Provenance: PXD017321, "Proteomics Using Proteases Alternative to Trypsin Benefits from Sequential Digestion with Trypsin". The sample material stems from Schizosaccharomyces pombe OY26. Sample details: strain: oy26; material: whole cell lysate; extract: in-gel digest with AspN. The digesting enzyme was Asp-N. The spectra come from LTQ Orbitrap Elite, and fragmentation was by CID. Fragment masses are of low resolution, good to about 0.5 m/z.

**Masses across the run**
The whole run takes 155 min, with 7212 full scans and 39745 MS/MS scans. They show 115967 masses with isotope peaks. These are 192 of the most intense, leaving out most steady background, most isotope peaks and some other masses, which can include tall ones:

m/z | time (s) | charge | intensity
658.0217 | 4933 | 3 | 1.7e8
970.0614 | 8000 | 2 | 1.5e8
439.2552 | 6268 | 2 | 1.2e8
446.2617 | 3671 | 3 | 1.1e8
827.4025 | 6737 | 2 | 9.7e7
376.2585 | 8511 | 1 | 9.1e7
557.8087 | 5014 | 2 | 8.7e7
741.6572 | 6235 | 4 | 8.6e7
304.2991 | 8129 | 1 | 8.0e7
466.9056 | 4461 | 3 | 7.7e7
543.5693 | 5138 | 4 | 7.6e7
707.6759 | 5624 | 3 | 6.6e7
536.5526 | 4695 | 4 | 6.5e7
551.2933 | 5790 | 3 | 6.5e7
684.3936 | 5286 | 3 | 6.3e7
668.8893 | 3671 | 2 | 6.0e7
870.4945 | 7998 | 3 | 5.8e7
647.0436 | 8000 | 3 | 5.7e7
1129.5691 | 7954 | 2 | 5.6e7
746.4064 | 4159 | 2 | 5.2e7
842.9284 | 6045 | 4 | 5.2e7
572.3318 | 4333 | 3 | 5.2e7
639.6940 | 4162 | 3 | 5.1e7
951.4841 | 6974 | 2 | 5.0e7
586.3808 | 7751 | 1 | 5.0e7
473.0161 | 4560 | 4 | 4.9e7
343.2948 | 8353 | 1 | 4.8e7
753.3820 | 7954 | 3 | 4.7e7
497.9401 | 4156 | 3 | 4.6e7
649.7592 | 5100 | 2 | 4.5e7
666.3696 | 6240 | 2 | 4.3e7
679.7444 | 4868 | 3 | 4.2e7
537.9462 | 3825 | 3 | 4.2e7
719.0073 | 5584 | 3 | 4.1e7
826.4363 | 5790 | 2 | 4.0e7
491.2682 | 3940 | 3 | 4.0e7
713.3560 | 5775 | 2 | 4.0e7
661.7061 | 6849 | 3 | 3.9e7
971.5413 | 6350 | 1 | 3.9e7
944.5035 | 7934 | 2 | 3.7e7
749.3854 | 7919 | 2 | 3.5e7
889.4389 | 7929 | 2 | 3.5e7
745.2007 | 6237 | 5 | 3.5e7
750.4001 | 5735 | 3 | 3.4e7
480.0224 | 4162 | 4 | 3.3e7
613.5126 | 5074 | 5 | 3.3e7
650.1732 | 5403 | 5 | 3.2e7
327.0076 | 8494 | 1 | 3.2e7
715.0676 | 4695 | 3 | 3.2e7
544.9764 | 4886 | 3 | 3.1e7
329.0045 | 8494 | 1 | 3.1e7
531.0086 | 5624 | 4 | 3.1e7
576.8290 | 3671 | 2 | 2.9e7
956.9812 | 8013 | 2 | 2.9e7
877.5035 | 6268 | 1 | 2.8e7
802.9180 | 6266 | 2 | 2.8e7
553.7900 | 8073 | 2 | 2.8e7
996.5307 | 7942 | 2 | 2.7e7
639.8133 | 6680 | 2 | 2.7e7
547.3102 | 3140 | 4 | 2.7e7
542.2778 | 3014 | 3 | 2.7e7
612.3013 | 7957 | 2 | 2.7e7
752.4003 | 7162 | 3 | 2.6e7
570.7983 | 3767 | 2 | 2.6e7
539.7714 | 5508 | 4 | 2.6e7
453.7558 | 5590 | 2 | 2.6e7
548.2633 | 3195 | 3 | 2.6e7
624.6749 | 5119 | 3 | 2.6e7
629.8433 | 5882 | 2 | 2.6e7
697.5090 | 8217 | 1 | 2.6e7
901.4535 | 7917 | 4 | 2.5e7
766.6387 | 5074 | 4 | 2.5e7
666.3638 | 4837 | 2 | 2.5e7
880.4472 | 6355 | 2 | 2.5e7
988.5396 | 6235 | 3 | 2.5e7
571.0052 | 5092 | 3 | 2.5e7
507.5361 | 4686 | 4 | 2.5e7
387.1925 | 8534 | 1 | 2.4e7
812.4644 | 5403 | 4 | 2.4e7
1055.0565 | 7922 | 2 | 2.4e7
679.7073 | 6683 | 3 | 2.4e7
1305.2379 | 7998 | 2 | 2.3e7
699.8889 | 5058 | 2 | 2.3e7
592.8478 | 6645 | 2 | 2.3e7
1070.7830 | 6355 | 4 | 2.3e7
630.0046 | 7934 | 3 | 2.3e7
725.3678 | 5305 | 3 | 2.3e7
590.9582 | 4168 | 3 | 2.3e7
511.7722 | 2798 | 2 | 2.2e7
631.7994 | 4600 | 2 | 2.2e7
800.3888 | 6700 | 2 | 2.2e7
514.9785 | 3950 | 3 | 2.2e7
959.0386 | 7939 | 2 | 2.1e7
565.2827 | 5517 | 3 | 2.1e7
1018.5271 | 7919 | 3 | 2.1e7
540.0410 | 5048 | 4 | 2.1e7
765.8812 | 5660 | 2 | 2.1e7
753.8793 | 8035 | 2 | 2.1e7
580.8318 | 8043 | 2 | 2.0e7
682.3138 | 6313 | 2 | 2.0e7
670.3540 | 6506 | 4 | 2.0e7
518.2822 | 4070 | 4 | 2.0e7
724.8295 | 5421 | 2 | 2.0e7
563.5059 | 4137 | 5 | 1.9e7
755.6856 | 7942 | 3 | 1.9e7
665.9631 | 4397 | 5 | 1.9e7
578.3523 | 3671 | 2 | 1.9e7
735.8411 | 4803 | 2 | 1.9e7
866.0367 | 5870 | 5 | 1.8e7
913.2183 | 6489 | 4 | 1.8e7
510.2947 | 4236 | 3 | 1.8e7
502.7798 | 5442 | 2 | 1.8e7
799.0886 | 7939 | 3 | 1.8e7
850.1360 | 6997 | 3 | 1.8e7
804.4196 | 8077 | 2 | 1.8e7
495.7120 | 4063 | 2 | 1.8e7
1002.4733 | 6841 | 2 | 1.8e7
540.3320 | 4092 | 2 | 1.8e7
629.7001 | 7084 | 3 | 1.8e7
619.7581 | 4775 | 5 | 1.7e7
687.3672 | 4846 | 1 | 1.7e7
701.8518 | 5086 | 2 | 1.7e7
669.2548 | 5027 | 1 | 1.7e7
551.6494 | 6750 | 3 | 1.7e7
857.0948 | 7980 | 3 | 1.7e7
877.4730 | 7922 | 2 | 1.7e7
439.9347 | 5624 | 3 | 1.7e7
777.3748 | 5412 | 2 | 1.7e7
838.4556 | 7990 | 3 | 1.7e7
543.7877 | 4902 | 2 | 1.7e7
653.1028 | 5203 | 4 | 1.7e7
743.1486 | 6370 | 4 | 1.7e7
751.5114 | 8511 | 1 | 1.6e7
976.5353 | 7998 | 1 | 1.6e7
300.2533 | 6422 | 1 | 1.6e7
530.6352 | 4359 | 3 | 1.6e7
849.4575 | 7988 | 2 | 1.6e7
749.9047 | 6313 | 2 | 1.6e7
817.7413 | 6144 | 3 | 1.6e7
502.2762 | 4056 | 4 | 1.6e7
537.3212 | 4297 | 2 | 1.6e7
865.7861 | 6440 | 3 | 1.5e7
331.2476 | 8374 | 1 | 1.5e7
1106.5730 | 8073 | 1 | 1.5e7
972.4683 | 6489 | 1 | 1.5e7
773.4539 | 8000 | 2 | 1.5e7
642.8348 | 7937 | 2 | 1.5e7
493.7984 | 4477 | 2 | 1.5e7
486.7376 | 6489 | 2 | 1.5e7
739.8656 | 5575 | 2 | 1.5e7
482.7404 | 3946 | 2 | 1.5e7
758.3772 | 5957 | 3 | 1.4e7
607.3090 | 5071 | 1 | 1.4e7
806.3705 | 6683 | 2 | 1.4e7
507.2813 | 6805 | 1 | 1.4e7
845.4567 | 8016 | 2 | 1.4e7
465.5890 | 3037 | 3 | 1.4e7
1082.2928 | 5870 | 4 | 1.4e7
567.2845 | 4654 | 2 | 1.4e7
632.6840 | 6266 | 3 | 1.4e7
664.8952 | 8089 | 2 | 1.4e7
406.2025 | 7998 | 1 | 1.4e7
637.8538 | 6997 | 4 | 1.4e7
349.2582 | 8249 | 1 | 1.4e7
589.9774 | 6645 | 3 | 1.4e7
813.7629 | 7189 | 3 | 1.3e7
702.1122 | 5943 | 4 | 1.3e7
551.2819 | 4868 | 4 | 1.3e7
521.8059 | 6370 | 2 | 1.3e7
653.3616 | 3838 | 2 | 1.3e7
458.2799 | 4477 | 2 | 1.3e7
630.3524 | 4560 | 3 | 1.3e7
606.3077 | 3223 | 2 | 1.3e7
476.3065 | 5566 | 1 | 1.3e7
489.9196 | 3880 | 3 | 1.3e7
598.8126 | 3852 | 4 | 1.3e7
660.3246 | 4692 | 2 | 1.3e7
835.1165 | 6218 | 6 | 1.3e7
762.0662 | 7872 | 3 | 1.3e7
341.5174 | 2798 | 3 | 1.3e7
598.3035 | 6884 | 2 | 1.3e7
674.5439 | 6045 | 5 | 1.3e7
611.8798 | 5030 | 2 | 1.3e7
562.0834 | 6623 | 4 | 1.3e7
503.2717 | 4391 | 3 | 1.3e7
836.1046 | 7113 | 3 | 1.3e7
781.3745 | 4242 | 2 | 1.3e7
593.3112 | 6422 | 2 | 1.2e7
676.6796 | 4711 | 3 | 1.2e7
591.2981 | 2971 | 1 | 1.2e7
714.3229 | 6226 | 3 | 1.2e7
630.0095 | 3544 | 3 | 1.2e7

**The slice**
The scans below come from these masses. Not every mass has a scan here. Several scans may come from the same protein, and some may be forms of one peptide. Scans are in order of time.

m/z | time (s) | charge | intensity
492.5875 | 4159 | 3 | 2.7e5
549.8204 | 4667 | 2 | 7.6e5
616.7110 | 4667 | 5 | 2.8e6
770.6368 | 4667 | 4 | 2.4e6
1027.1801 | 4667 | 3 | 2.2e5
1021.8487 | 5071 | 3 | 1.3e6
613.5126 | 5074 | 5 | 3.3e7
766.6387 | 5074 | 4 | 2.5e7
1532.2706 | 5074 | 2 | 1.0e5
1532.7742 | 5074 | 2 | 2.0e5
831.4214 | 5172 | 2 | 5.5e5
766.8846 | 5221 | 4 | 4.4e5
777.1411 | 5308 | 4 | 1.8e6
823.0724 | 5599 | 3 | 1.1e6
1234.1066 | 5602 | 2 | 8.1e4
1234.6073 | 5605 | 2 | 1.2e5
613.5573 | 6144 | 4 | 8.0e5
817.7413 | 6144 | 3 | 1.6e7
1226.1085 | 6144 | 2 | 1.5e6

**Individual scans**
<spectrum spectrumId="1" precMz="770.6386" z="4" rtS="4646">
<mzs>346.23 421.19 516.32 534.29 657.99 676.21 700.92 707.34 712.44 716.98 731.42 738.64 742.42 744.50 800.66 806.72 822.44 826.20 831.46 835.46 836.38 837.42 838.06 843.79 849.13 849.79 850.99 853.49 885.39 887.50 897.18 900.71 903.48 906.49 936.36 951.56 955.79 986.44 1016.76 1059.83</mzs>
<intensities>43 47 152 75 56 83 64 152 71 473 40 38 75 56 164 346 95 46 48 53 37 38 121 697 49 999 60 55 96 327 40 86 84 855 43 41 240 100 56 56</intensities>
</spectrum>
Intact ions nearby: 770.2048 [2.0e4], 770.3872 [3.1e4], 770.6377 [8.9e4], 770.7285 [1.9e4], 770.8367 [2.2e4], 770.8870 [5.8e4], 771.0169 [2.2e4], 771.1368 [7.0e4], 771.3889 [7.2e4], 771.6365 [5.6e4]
Candidates, best first:
1. DTFGIEEGLM[Oxidation]TTVHATTATQKTVDGPSKK | 0.90
From: Glyceraldehyde-3-phosphate dehydrogenase 1 (tdh1, P78958) (or a close relative)
Ions assigned: y24^3 = 849.79, y26^3 = 906.49, y23^3 = 806.72, y25^3 = 887.50, y23-18^3 or b15-18^2 = 800.66, y5 = 516.32, y19^2 = 986.44, y17^2 = 885.39, b5 = 534.29, y7-18 = 712.44, y20^2 = 1059.83, y16^2 = 835.46, b4 = 421.19, b3-18 = 346.23, y14^2 = 731.42

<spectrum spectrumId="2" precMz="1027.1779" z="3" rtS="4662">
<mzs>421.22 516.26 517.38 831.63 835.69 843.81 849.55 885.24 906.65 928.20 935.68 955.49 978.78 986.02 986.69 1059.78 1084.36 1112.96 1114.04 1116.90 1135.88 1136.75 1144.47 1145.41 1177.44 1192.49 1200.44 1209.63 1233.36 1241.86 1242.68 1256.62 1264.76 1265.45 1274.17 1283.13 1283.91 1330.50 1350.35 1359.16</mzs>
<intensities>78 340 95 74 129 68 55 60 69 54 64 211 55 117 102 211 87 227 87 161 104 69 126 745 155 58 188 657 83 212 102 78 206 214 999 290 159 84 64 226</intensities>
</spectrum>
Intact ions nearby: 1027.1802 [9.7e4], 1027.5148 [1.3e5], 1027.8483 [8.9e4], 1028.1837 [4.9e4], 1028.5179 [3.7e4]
Same neutral mass as scan 1, in a different charge state and at about the same time. The peaks in common include that scan's b4, y5, y16^2, y17^2, y19^2 and y20^2.
Candidates, best first:
1. DTFGIEEGLM[Oxidation]TTVHATTATQKTVDGPSKK | 0.90
From: Glyceraldehyde-3-phosphate dehydrogenase 1 (tdh1, P78958) (or a close relative)
Ions assigned: y5 = 516.26, y26^2 = 1359.16, y20^2 = 1059.78, y27^3 = 955.49, y24-18^2 = 1264.76, y16^2 = 835.69, y22^2 = 1144.47, y19^2 = 986.02, y5+i = 517.38, y25^2 = 1330.50, b4 = 421.22, y8 = 831.63, y18^2 = 935.68, y17^2 = 885.24, b11-18 = 1192.49, b28^3 = 978.78

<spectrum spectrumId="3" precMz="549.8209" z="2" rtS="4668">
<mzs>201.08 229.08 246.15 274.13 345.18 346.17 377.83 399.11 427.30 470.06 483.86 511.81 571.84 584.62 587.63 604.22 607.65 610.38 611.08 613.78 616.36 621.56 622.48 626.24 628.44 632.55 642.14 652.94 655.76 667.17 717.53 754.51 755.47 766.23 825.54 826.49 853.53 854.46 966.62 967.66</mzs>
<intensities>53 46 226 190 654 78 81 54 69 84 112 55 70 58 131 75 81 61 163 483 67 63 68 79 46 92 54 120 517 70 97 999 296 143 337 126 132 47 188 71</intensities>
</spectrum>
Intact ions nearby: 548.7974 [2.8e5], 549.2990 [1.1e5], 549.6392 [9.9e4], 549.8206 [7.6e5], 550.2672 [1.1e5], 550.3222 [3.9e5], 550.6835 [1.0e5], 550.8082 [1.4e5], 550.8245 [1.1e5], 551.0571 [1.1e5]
Candidates, best first:
1. C[Carbamidomethyl]LAPLAKVIN | 0.99
From: Glyceraldehyde-3-phosphate dehydrogenase 1 (tdh1, P78958) (or a close relative)
Ions assigned: y7 = 754.51, y3 or b3 = 345.18, y8 = 825.54, y7+i = 755.47, y2 or a2 = 246.15, b2 = 274.13, b9 = 966.62, b8 = 853.53, y8+i = 826.49, b9^2 = 483.86, y9^2 = 470.06, y7^2 or b7^2 = 377.83, b6 = 626.24, b9+i = 967.66, b8^2 = 427.30, b8+i = 854.46, y2-17 = 229.08

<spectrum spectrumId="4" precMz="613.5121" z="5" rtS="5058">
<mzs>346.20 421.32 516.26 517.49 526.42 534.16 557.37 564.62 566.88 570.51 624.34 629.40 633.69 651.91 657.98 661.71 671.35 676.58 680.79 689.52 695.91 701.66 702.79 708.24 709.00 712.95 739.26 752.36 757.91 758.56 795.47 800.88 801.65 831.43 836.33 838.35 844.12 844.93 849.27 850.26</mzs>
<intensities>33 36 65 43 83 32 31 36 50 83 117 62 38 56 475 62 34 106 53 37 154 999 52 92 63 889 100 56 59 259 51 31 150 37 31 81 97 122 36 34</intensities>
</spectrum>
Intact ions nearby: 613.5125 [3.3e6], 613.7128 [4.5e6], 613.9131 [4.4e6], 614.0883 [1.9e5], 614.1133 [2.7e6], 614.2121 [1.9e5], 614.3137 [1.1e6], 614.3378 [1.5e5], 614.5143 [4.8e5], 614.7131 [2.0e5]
Candidates, best first:
1. DTFGIEEGLMTTVHATTATQKTVDGPSKK | 0.90
From: Glyceraldehyde-3-phosphate dehydrogenase 1 (tdh1, P78958) (or a close relative)
Ions assigned: y20^3 = 701.66, y19^3 = 657.98, y18^3 = 624.34, y21^3 or b21-18^3 = 739.26, b4 = 421.32, b8 = 849.27, b3-18 = 346.20, b5 = 534.16

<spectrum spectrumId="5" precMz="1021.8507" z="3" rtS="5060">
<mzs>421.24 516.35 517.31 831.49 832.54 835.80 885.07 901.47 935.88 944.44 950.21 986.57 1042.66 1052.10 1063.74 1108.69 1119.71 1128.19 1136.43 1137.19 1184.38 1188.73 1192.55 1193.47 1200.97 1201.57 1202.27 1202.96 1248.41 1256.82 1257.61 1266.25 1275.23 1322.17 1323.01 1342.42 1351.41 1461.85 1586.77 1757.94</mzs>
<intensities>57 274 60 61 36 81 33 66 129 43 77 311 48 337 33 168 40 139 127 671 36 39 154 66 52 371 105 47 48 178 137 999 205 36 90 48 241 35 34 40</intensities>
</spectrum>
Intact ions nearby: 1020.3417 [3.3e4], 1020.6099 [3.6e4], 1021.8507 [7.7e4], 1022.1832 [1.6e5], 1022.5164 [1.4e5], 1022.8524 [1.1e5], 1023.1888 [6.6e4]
Relative to scan 2, this peptide measures about 15.98 Da lighter. Shared peaks include that scan's b4, y5, y8, y16^2, y17^2 and y18^2. Shifted by that mass, divided by the ion's charge: scan 2's y22^2 to 1136.43, y25^2 to 1322.17, y27^3 to 950.21.
Candidates, best first:
1. DTFGIEEGLMTTVHATTATQKTVDGPSKK | 0.90
From: Glyceraldehyde-3-phosphate dehydrogenase 1 (tdh1, P78958) (or a close relative)
Ions assigned: y23^2 = 1201.57, y5 = 516.35, y24-18^2 = 1256.82, y23-18^2 or y23-17^2 = 1192.55, y18^2 = 935.88, y22^2 = 1136.43, y16^2 = 835.80, y27^3 = 950.21, y8 = 831.49, y5+i = 517.31, b4 = 421.24, y20-18^2 = 1042.66, b9-18 = 944.44, y11 = 1188.73, y25^2 = 1322.17, y8+i = 832.54, y14 = 1461.85, y17^2 = 885.07

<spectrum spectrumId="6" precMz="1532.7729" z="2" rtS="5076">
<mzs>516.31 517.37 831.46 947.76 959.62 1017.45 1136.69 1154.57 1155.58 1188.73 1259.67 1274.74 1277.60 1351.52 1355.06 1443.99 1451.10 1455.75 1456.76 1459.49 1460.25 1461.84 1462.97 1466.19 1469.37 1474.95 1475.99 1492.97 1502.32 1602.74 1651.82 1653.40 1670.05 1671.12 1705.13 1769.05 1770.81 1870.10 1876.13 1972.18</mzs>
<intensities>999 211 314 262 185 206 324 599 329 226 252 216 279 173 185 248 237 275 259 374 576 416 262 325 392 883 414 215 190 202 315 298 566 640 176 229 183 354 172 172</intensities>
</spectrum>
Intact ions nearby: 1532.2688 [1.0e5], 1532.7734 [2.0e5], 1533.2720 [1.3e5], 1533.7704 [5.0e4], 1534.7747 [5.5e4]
Candidates, best first:
1. DTFGIEEGLMTTVHATTATQKTVDGPSKK at M+1 | 0.90
From: Glyceraldehyde-3-phosphate dehydrogenase 1 (tdh1, P78958) (or a close relative)
Ions assigned: y5 = 516.31, y28^2 = 1474.95, y16+i = 1671.12, y16 = 1670.05, y14 = 1461.84, b28^2 = 1459.49, y18 = 1870.10, y22^2 = 1136.69, y8 = 831.46, b12-18 = 1277.60, y14+i = 1462.97, y12 = 1259.67, y17 = 1769.05, y11 = 1188.73, b24^2 = 1274.74, y5+i = 517.37, b15 = 1602.74, y9 = 959.62

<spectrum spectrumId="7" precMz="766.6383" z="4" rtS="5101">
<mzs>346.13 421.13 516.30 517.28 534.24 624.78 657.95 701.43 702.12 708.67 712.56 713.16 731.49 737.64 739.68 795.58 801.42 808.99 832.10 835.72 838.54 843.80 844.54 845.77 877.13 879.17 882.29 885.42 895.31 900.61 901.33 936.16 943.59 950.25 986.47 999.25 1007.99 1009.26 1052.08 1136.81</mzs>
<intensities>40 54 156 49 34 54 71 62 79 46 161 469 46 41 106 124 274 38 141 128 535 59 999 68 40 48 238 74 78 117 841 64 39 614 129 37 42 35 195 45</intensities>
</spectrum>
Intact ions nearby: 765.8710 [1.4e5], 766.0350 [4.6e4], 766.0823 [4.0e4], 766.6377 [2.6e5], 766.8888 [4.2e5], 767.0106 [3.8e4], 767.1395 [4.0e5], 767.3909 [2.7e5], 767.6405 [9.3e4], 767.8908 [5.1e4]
Same neutral mass as scan 5, at another charge. Shared peaks include that scan's b4, y5, y16^2, y22^2 and y27^3.
Candidates, best first:
1. DTFGIEEGLMTTVHATTATQKTVDGPSKK | 0.90
From: Glyceraldehyde-3-phosphate dehydrogenase 1 (tdh1, P78958) (or a close relative)
Ions assigned: y24^3 = 844.54, y27^3 = 950.25, y23^3 = 801.42, y7-18 = 712.56, y5 = 516.30, y19^2 = 986.47, y16^2 = 835.72, b4 = 421.13, y5+i = 517.28, y14^2 = 731.49, y22^2 = 1136.81, b3-18 = 346.13, b5 = 534.24

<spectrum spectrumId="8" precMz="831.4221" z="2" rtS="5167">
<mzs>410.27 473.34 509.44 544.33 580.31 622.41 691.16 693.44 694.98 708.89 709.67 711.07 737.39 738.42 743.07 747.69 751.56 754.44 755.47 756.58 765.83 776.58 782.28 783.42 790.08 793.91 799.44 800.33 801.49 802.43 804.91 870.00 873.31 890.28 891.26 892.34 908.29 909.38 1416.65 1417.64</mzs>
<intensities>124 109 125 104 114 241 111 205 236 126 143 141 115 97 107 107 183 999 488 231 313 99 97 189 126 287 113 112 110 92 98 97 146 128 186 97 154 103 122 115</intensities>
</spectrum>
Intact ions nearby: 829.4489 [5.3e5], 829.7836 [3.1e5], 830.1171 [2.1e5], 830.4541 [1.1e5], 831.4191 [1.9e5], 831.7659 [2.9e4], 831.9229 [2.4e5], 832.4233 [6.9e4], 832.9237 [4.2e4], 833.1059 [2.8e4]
Compared with scan 3, the neutral mass is about 563.20 Da heavier. Recurring here: scan 3's y7. Shifted by that mass, divided by the ion's charge: that scan's b8 to 1416.65 (b13 here), b8^2 to 708.89 (b13^2 here), b9^2 to 765.83 (b14^2 here).
Candidates, best first:
1. SC[Carbamidomethyl]TTNC[Carbamidomethyl]LAPLAKVIN | 0.90
From: Glyceraldehyde-3-phosphate dehydrogenase 1 (tdh1, P78958) (or a close relative)
Ions assigned: y7 = 754.44, y7+i = 755.47, b14^2 = 765.83, b8-17 = 891.26, b8 = 908.29, b8-18 = 890.28, b13^2 = 708.89, b13 = 1416.65, b13+i = 1417.64, y7-17 = 737.39, y4 = 473.34, y5 = 544.33, b8+i = 909.38, b8-17+i = 892.34

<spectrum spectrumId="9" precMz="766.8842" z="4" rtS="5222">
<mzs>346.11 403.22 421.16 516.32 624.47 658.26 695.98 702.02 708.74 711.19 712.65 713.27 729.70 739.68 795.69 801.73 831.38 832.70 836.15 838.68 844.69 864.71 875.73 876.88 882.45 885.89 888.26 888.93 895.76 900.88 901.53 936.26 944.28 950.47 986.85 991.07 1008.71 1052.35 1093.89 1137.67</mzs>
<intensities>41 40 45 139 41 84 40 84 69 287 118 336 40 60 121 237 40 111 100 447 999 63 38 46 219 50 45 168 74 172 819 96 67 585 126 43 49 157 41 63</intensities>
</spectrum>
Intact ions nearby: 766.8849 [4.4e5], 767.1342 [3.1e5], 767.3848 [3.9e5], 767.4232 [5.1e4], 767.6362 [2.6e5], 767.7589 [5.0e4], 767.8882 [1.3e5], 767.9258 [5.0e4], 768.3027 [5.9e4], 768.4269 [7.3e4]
Against scan 5, the neutral mass is about 0.98 Da heavier. Shared peaks include that scan's b4, y5, y16^2, y18^2 and y27^3.
Candidates, best first:
1. DTFGIEEGLMTTVHATTATQ[Deamidated]KTVDGPSKK | 0.80
2. none of these | 0.20
From: Glyceraldehyde-3-phosphate dehydrogenase 1 (tdh1, P78958) (or a close relative), if the peptide is right
Ions assigned: y24^3 = 844.69, y26^3 = 901.53, y27^3 = 950.47, y24-18^3 = 838.68, y23^3 or b15^2 = 801.73, y25^3 = 882.45, y20^2 = 1052.35, y5 = 516.32, y19^2 = 986.85, y16^2 = 836.15, y18^2 = 936.26, y20^3 = 702.02, y19^3 = 658.26, b4 = 421.16, y18^3 = 624.47, b3-18 = 346.11, b4-18 = 403.22

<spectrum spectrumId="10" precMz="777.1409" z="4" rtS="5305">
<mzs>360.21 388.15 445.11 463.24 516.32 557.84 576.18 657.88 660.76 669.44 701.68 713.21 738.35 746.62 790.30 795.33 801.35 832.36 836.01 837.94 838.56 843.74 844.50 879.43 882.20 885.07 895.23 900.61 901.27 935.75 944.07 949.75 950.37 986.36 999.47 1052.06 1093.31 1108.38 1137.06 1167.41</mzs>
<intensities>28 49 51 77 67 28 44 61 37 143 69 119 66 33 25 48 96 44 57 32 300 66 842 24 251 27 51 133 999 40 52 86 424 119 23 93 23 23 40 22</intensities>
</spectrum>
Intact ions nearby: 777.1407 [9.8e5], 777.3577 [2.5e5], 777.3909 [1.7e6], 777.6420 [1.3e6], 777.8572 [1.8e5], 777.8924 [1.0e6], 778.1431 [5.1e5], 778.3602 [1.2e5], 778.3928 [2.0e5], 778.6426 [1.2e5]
Candidates, best first:
1. [Acetyl]-DTFGIEEGLMTTVHATTATQKTVDGPSKK | 0.35
2. none of these | 0.65
From: Glyceraldehyde-3-phosphate dehydrogenase 1 (tdh1, P78958) (or a close relative), if the peptide is right
Ions assigned: y26^3 = 901.27, y24^3 = 844.50, y25^3 = 882.20, b12^2 = 669.44, y19^2 or b9-18 = 986.36, y7-17 = 713.21, y23^3 = 801.35, b4 = 463.24, y5 = 516.32, b4-18 = 445.11, b3-18 = 388.15, b5 = 576.18, y18^2 = 935.75, y17^2 = 885.07, y21^2 = 1108.38

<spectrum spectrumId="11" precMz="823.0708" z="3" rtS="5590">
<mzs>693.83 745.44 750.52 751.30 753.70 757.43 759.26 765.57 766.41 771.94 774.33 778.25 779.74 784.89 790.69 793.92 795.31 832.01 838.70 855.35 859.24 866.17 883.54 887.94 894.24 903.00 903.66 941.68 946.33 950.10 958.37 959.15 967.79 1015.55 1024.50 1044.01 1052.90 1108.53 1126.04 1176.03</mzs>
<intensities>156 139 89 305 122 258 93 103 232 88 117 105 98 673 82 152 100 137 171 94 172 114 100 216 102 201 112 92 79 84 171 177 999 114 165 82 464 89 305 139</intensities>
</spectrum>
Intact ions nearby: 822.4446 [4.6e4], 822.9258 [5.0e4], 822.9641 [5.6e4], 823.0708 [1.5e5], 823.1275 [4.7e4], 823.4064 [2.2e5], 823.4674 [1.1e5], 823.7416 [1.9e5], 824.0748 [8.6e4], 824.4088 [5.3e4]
Against scan 2, the neutral mass is about 612.32 Da lighter. Shifted by that mass, divided by the ion's charge: scan 2's y20^2 to 753.70 (y14^2 here), y22^2 to 838.70 (y16^2 here), y26^2 to 1052.90 (y20^2 here), y27^3 to 751.30 (y21^3 here).
Candidates, best first:
1. DTFGIEEGLM[Oxidation]TTVHATTATQKTV | 0.90
From: Glyceraldehyde-3-phosphate dehydrogenase 1 (tdh1, P78958) (or a close relative)
Ions assigned: y18^2 = 967.79, y22^3 = 784.89, y20^2 = 1052.90, y21^3 = 751.30, y21^2 = 1126.04, y17^2 = 903.00, y16^2 = 838.70, y14^2 = 753.70, b14^2 or b7-18 = 774.33, b18^2 = 946.33

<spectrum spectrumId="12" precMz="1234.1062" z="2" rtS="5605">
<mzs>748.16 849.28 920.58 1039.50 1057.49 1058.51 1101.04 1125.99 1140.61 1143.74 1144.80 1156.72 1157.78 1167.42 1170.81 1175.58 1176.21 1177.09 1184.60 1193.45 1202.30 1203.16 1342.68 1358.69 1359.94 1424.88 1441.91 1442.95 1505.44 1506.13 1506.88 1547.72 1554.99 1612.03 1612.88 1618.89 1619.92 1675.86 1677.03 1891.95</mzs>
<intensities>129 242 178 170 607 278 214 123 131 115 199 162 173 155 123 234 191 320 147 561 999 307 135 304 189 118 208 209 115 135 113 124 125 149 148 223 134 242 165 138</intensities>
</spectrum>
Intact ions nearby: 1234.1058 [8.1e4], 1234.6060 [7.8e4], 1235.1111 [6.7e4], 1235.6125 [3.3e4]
Candidates, best first:
1. DTFGIEEGLM[Oxidation]TTVHATTATQKTV | 0.99
From: Glyceraldehyde-3-phosphate dehydrogenase 1 (tdh1, P78958) (or a close relative)
Ions assigned: y10 = 1057.49, y22^2 = 1177.09, y13 = 1358.69, y10+i = 1058.51, b8 = 849.28, y16 = 1675.86, b22^2 = 1175.58, y15 = 1618.89, y9 = 920.58, y10-18 = 1039.50, y16+i = 1677.03, y11 = 1156.72, b18 = 1891.95, y15+i = 1619.92, b14 = 1547.72, y21^2 = 1125.99

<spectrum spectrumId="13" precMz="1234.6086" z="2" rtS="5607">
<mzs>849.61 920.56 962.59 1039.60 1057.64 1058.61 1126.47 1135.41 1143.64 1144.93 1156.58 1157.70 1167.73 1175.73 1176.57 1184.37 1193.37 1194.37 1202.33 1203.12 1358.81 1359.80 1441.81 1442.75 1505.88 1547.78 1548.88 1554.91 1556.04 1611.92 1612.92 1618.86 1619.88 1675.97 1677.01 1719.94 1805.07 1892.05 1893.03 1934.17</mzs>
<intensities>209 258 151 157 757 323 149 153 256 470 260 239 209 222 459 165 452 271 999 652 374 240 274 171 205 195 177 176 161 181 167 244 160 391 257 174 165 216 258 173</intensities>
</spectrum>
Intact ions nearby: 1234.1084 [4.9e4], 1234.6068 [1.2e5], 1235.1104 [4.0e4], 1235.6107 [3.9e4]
Candidates, best first:
1. DTFGIEEGLM[Oxidation]TTVHATTATQKTV at M+1 | 0.99
From: Glyceraldehyde-3-phosphate dehydrogenase 1 (tdh1, P78958) (or a close relative)
Ions assigned: y10 = 1057.64, y22^2 = 1176.57, y16 = 1675.97, y13 = 1358.81, y10+i = 1058.61, y11 = 1156.58, b18+i = 1893.03, y9 = 920.56, y16+i = 1677.01, b15 or y15 = 1618.86, y13+i = 1359.80, y11+i = 1157.70, b22^2 = 1175.73, b18 = 1892.05, y8 = 849.61, y14 = 1505.88, b14 = 1547.78, b14+i = 1548.88, b16 = 1719.94, y18 = 1934.17, y17 = 1805.07, y10-18 = 1039.60, b9 = 962.59, y21^2 = 1126.47

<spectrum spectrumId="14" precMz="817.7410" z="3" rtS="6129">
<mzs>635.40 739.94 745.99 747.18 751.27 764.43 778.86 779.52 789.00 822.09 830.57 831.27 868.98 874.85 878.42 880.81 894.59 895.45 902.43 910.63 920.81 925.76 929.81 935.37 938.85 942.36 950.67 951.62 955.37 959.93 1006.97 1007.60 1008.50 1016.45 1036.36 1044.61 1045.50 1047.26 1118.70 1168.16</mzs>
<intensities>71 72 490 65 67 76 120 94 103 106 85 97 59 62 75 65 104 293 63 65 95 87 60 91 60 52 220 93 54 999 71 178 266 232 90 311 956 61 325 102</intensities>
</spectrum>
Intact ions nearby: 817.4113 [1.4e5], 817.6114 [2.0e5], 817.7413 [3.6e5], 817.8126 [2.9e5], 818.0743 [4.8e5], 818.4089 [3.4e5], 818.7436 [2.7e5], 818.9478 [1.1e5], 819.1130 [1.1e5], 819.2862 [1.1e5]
Relative to scan 11, this peptide measures about 15.99 Da lighter. Moved by the same mass, divided by the ion's charge: scan 11's y16^2 to 830.57, y17^2 to 895.45, y18^2 to 959.93, y20^2 to 1044.61, y22^3 to 779.52.
Candidates, best first:
1. DTFGIEEGLMTTVHATTATQKTV | 0.90
From: Glyceraldehyde-3-phosphate dehydrogenase 1 (tdh1, P78958) (or a close relative)
Ions assigned: y18^2 = 959.93, y20^2 = 1044.61, y17^2 = 895.45, y19^2 = 1016.45, y18-18^2 = 950.67, b22^3 = 778.86, y22^3 = 779.52, y16^2 = 830.57, y9-18 = 902.43

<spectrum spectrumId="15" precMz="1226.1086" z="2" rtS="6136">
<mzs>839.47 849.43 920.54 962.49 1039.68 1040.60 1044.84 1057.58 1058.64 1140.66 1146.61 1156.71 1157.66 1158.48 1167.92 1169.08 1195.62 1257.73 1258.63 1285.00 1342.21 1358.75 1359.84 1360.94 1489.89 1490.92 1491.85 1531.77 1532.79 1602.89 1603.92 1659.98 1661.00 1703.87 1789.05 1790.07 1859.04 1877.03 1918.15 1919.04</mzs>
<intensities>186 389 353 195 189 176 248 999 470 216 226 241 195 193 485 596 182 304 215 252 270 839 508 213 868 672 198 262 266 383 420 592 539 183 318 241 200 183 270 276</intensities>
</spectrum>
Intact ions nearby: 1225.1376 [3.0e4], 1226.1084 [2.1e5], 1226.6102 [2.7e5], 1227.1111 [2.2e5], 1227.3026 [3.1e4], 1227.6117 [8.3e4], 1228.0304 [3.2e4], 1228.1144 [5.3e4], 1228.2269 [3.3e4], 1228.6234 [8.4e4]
Relative to scan 12, the neutral mass is about 16.00 Da lighter. Recurring here: that scan's y9, y10, y11 and y13. Shifted by that mass, divided by the ion's charge: that scan's b14 to 1531.77, y15 to 1602.89, y16 to 1659.98, y22^2 to 1169.08.
Candidates, best first:
1. DTFGIEEGLMTTVHATTATQKTV | 0.99
From: Glyceraldehyde-3-phosphate dehydrogenase 1 (tdh1, P78958) (or a close relative)
Ions assigned: y10 = 1057.58, y14 = 1489.89, y13 = 1358.75, y14+i = 1490.92, y22^2 = 1169.08, y16 = 1659.98, y16+i = 1661.00, y13+i = 1359.84, y10+i = 1058.64, y15+i = 1603.92, b8 or y8 = 849.43, y15 = 1602.89, y9 = 920.54, y17 = 1789.05, y12 = 1257.73, y18+i = 1919.04, y18 = 1918.15, b14+i = 1532.79, b14 = 1531.77, y20^2 = 1044.84, y11 = 1156.71, y17+i = 1790.07, y12+i = 1258.63, b9 = 962.49, y11+i = 1157.66, y10-18 = 1039.68, b16 = 1703.87

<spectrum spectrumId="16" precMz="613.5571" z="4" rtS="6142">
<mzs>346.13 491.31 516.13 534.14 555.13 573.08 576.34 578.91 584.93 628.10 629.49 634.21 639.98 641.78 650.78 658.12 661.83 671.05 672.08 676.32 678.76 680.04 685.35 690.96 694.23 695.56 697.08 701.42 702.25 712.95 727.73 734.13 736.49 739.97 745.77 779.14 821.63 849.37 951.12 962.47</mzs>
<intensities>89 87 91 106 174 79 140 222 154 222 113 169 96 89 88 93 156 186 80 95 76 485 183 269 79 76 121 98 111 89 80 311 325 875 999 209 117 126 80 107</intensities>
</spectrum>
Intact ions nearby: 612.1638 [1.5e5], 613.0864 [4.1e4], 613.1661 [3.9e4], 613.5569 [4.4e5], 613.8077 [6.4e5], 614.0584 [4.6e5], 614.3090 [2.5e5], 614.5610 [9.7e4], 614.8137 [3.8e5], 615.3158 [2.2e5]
Relative to scan 5, the neutral mass is about 612.33 Da lighter. Moved by the same mass, divided by the ion's charge: scan 5's y11 to 576.34 (y5 here), y17^2 to 578.91 (y11^2 here), y18^2 to 629.49 (y12^2 here).
Candidates, best first:
1. DTFGIEEGLMTTVHATTATQKTV | 0.90
From: Glyceraldehyde-3-phosphate dehydrogenase 1 (tdh1, P78958) (or a close relative)
Ions assigned: y14^2 or y21^3 = 745.77, y13^2 = 680.04, y14-18^2 = 736.49, y11^2 = 578.91, y5 = 576.34, b8 = 849.37, y16-18^2 = 821.63, y12^2 = 629.49, b9 = 962.47, b5 = 534.14, b3-18 = 346.13

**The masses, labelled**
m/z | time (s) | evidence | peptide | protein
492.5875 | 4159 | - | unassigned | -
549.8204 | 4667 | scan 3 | C[Carbamidomethyl]LAPLAKVIN | tdh1 (or a close relative)
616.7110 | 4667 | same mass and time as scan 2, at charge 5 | DTFGIEEGLM[Oxidation]TTVHATTATQKTVDGPSKK | tdh1 (or a close relative)
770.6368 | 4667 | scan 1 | DTFGIEEGLM[Oxidation]TTVHATTATQKTVDGPSKK | tdh1 (or a close relative)
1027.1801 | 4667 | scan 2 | DTFGIEEGLM[Oxidation]TTVHATTATQKTVDGPSKK | tdh1 (or a close relative)
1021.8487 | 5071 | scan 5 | DTFGIEEGLMTTVHATTATQKTVDGPSKK | tdh1 (or a close relative)
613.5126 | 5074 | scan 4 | DTFGIEEGLMTTVHATTATQKTVDGPSKK | tdh1 (or a close relative)
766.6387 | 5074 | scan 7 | DTFGIEEGLMTTVHATTATQKTVDGPSKK | tdh1 (or a close relative)
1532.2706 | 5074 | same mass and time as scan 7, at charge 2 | DTFGIEEGLMTTVHATTATQKTVDGPSKK | tdh1 (or a close relative)
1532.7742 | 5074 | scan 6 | DTFGIEEGLMTTVHATTATQKTVDGPSKK at M+1 | tdh1 (or a close relative)
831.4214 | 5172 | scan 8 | SC[Carbamidomethyl]TTNC[Carbamidomethyl]LAPLAKVIN | tdh1 (or a close relative)
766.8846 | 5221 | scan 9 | DTFGIEEGLMTTVHATTATQ[Deamidated]KTVDGPSKK (uncertain) | tdh1 (or a close relative), if the peptide is right
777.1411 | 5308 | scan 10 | [Acetyl]-DTFGIEEGLMTTVHATTATQKTVDGPSKK (only a guess) | tdh1 (or a close relative), if the peptide is right
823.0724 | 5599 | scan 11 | DTFGIEEGLM[Oxidation]TTVHATTATQKTV | tdh1 (or a close relative)
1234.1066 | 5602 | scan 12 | DTFGIEEGLM[Oxidation]TTVHATTATQKTV | tdh1 (or a close relative)
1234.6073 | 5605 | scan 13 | DTFGIEEGLM[Oxidation]TTVHATTATQKTV at M+1 | tdh1 (or a close relative)
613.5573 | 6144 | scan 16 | DTFGIEEGLMTTVHATTATQKTV | tdh1 (or a close relative)
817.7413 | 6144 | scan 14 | DTFGIEEGLMTTVHATTATQKTV | tdh1 (or a close relative)
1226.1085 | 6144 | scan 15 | DTFGIEEGLMTTVHATTATQKTV | tdh1 (or a close relative)

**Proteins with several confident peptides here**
- Scans 1, 2, 3, 4, 5, 6, 7, 8, 11, 12, 13, 14, 15 and 16: 4 peptides of Glyceraldehyde-3-phosphate dehydrogenase 1 (tdh1, P78958). These scans cover residues 151-194 of its 336 residues. Each could also come from a close relative. Scans 9 and 10 may belong here too.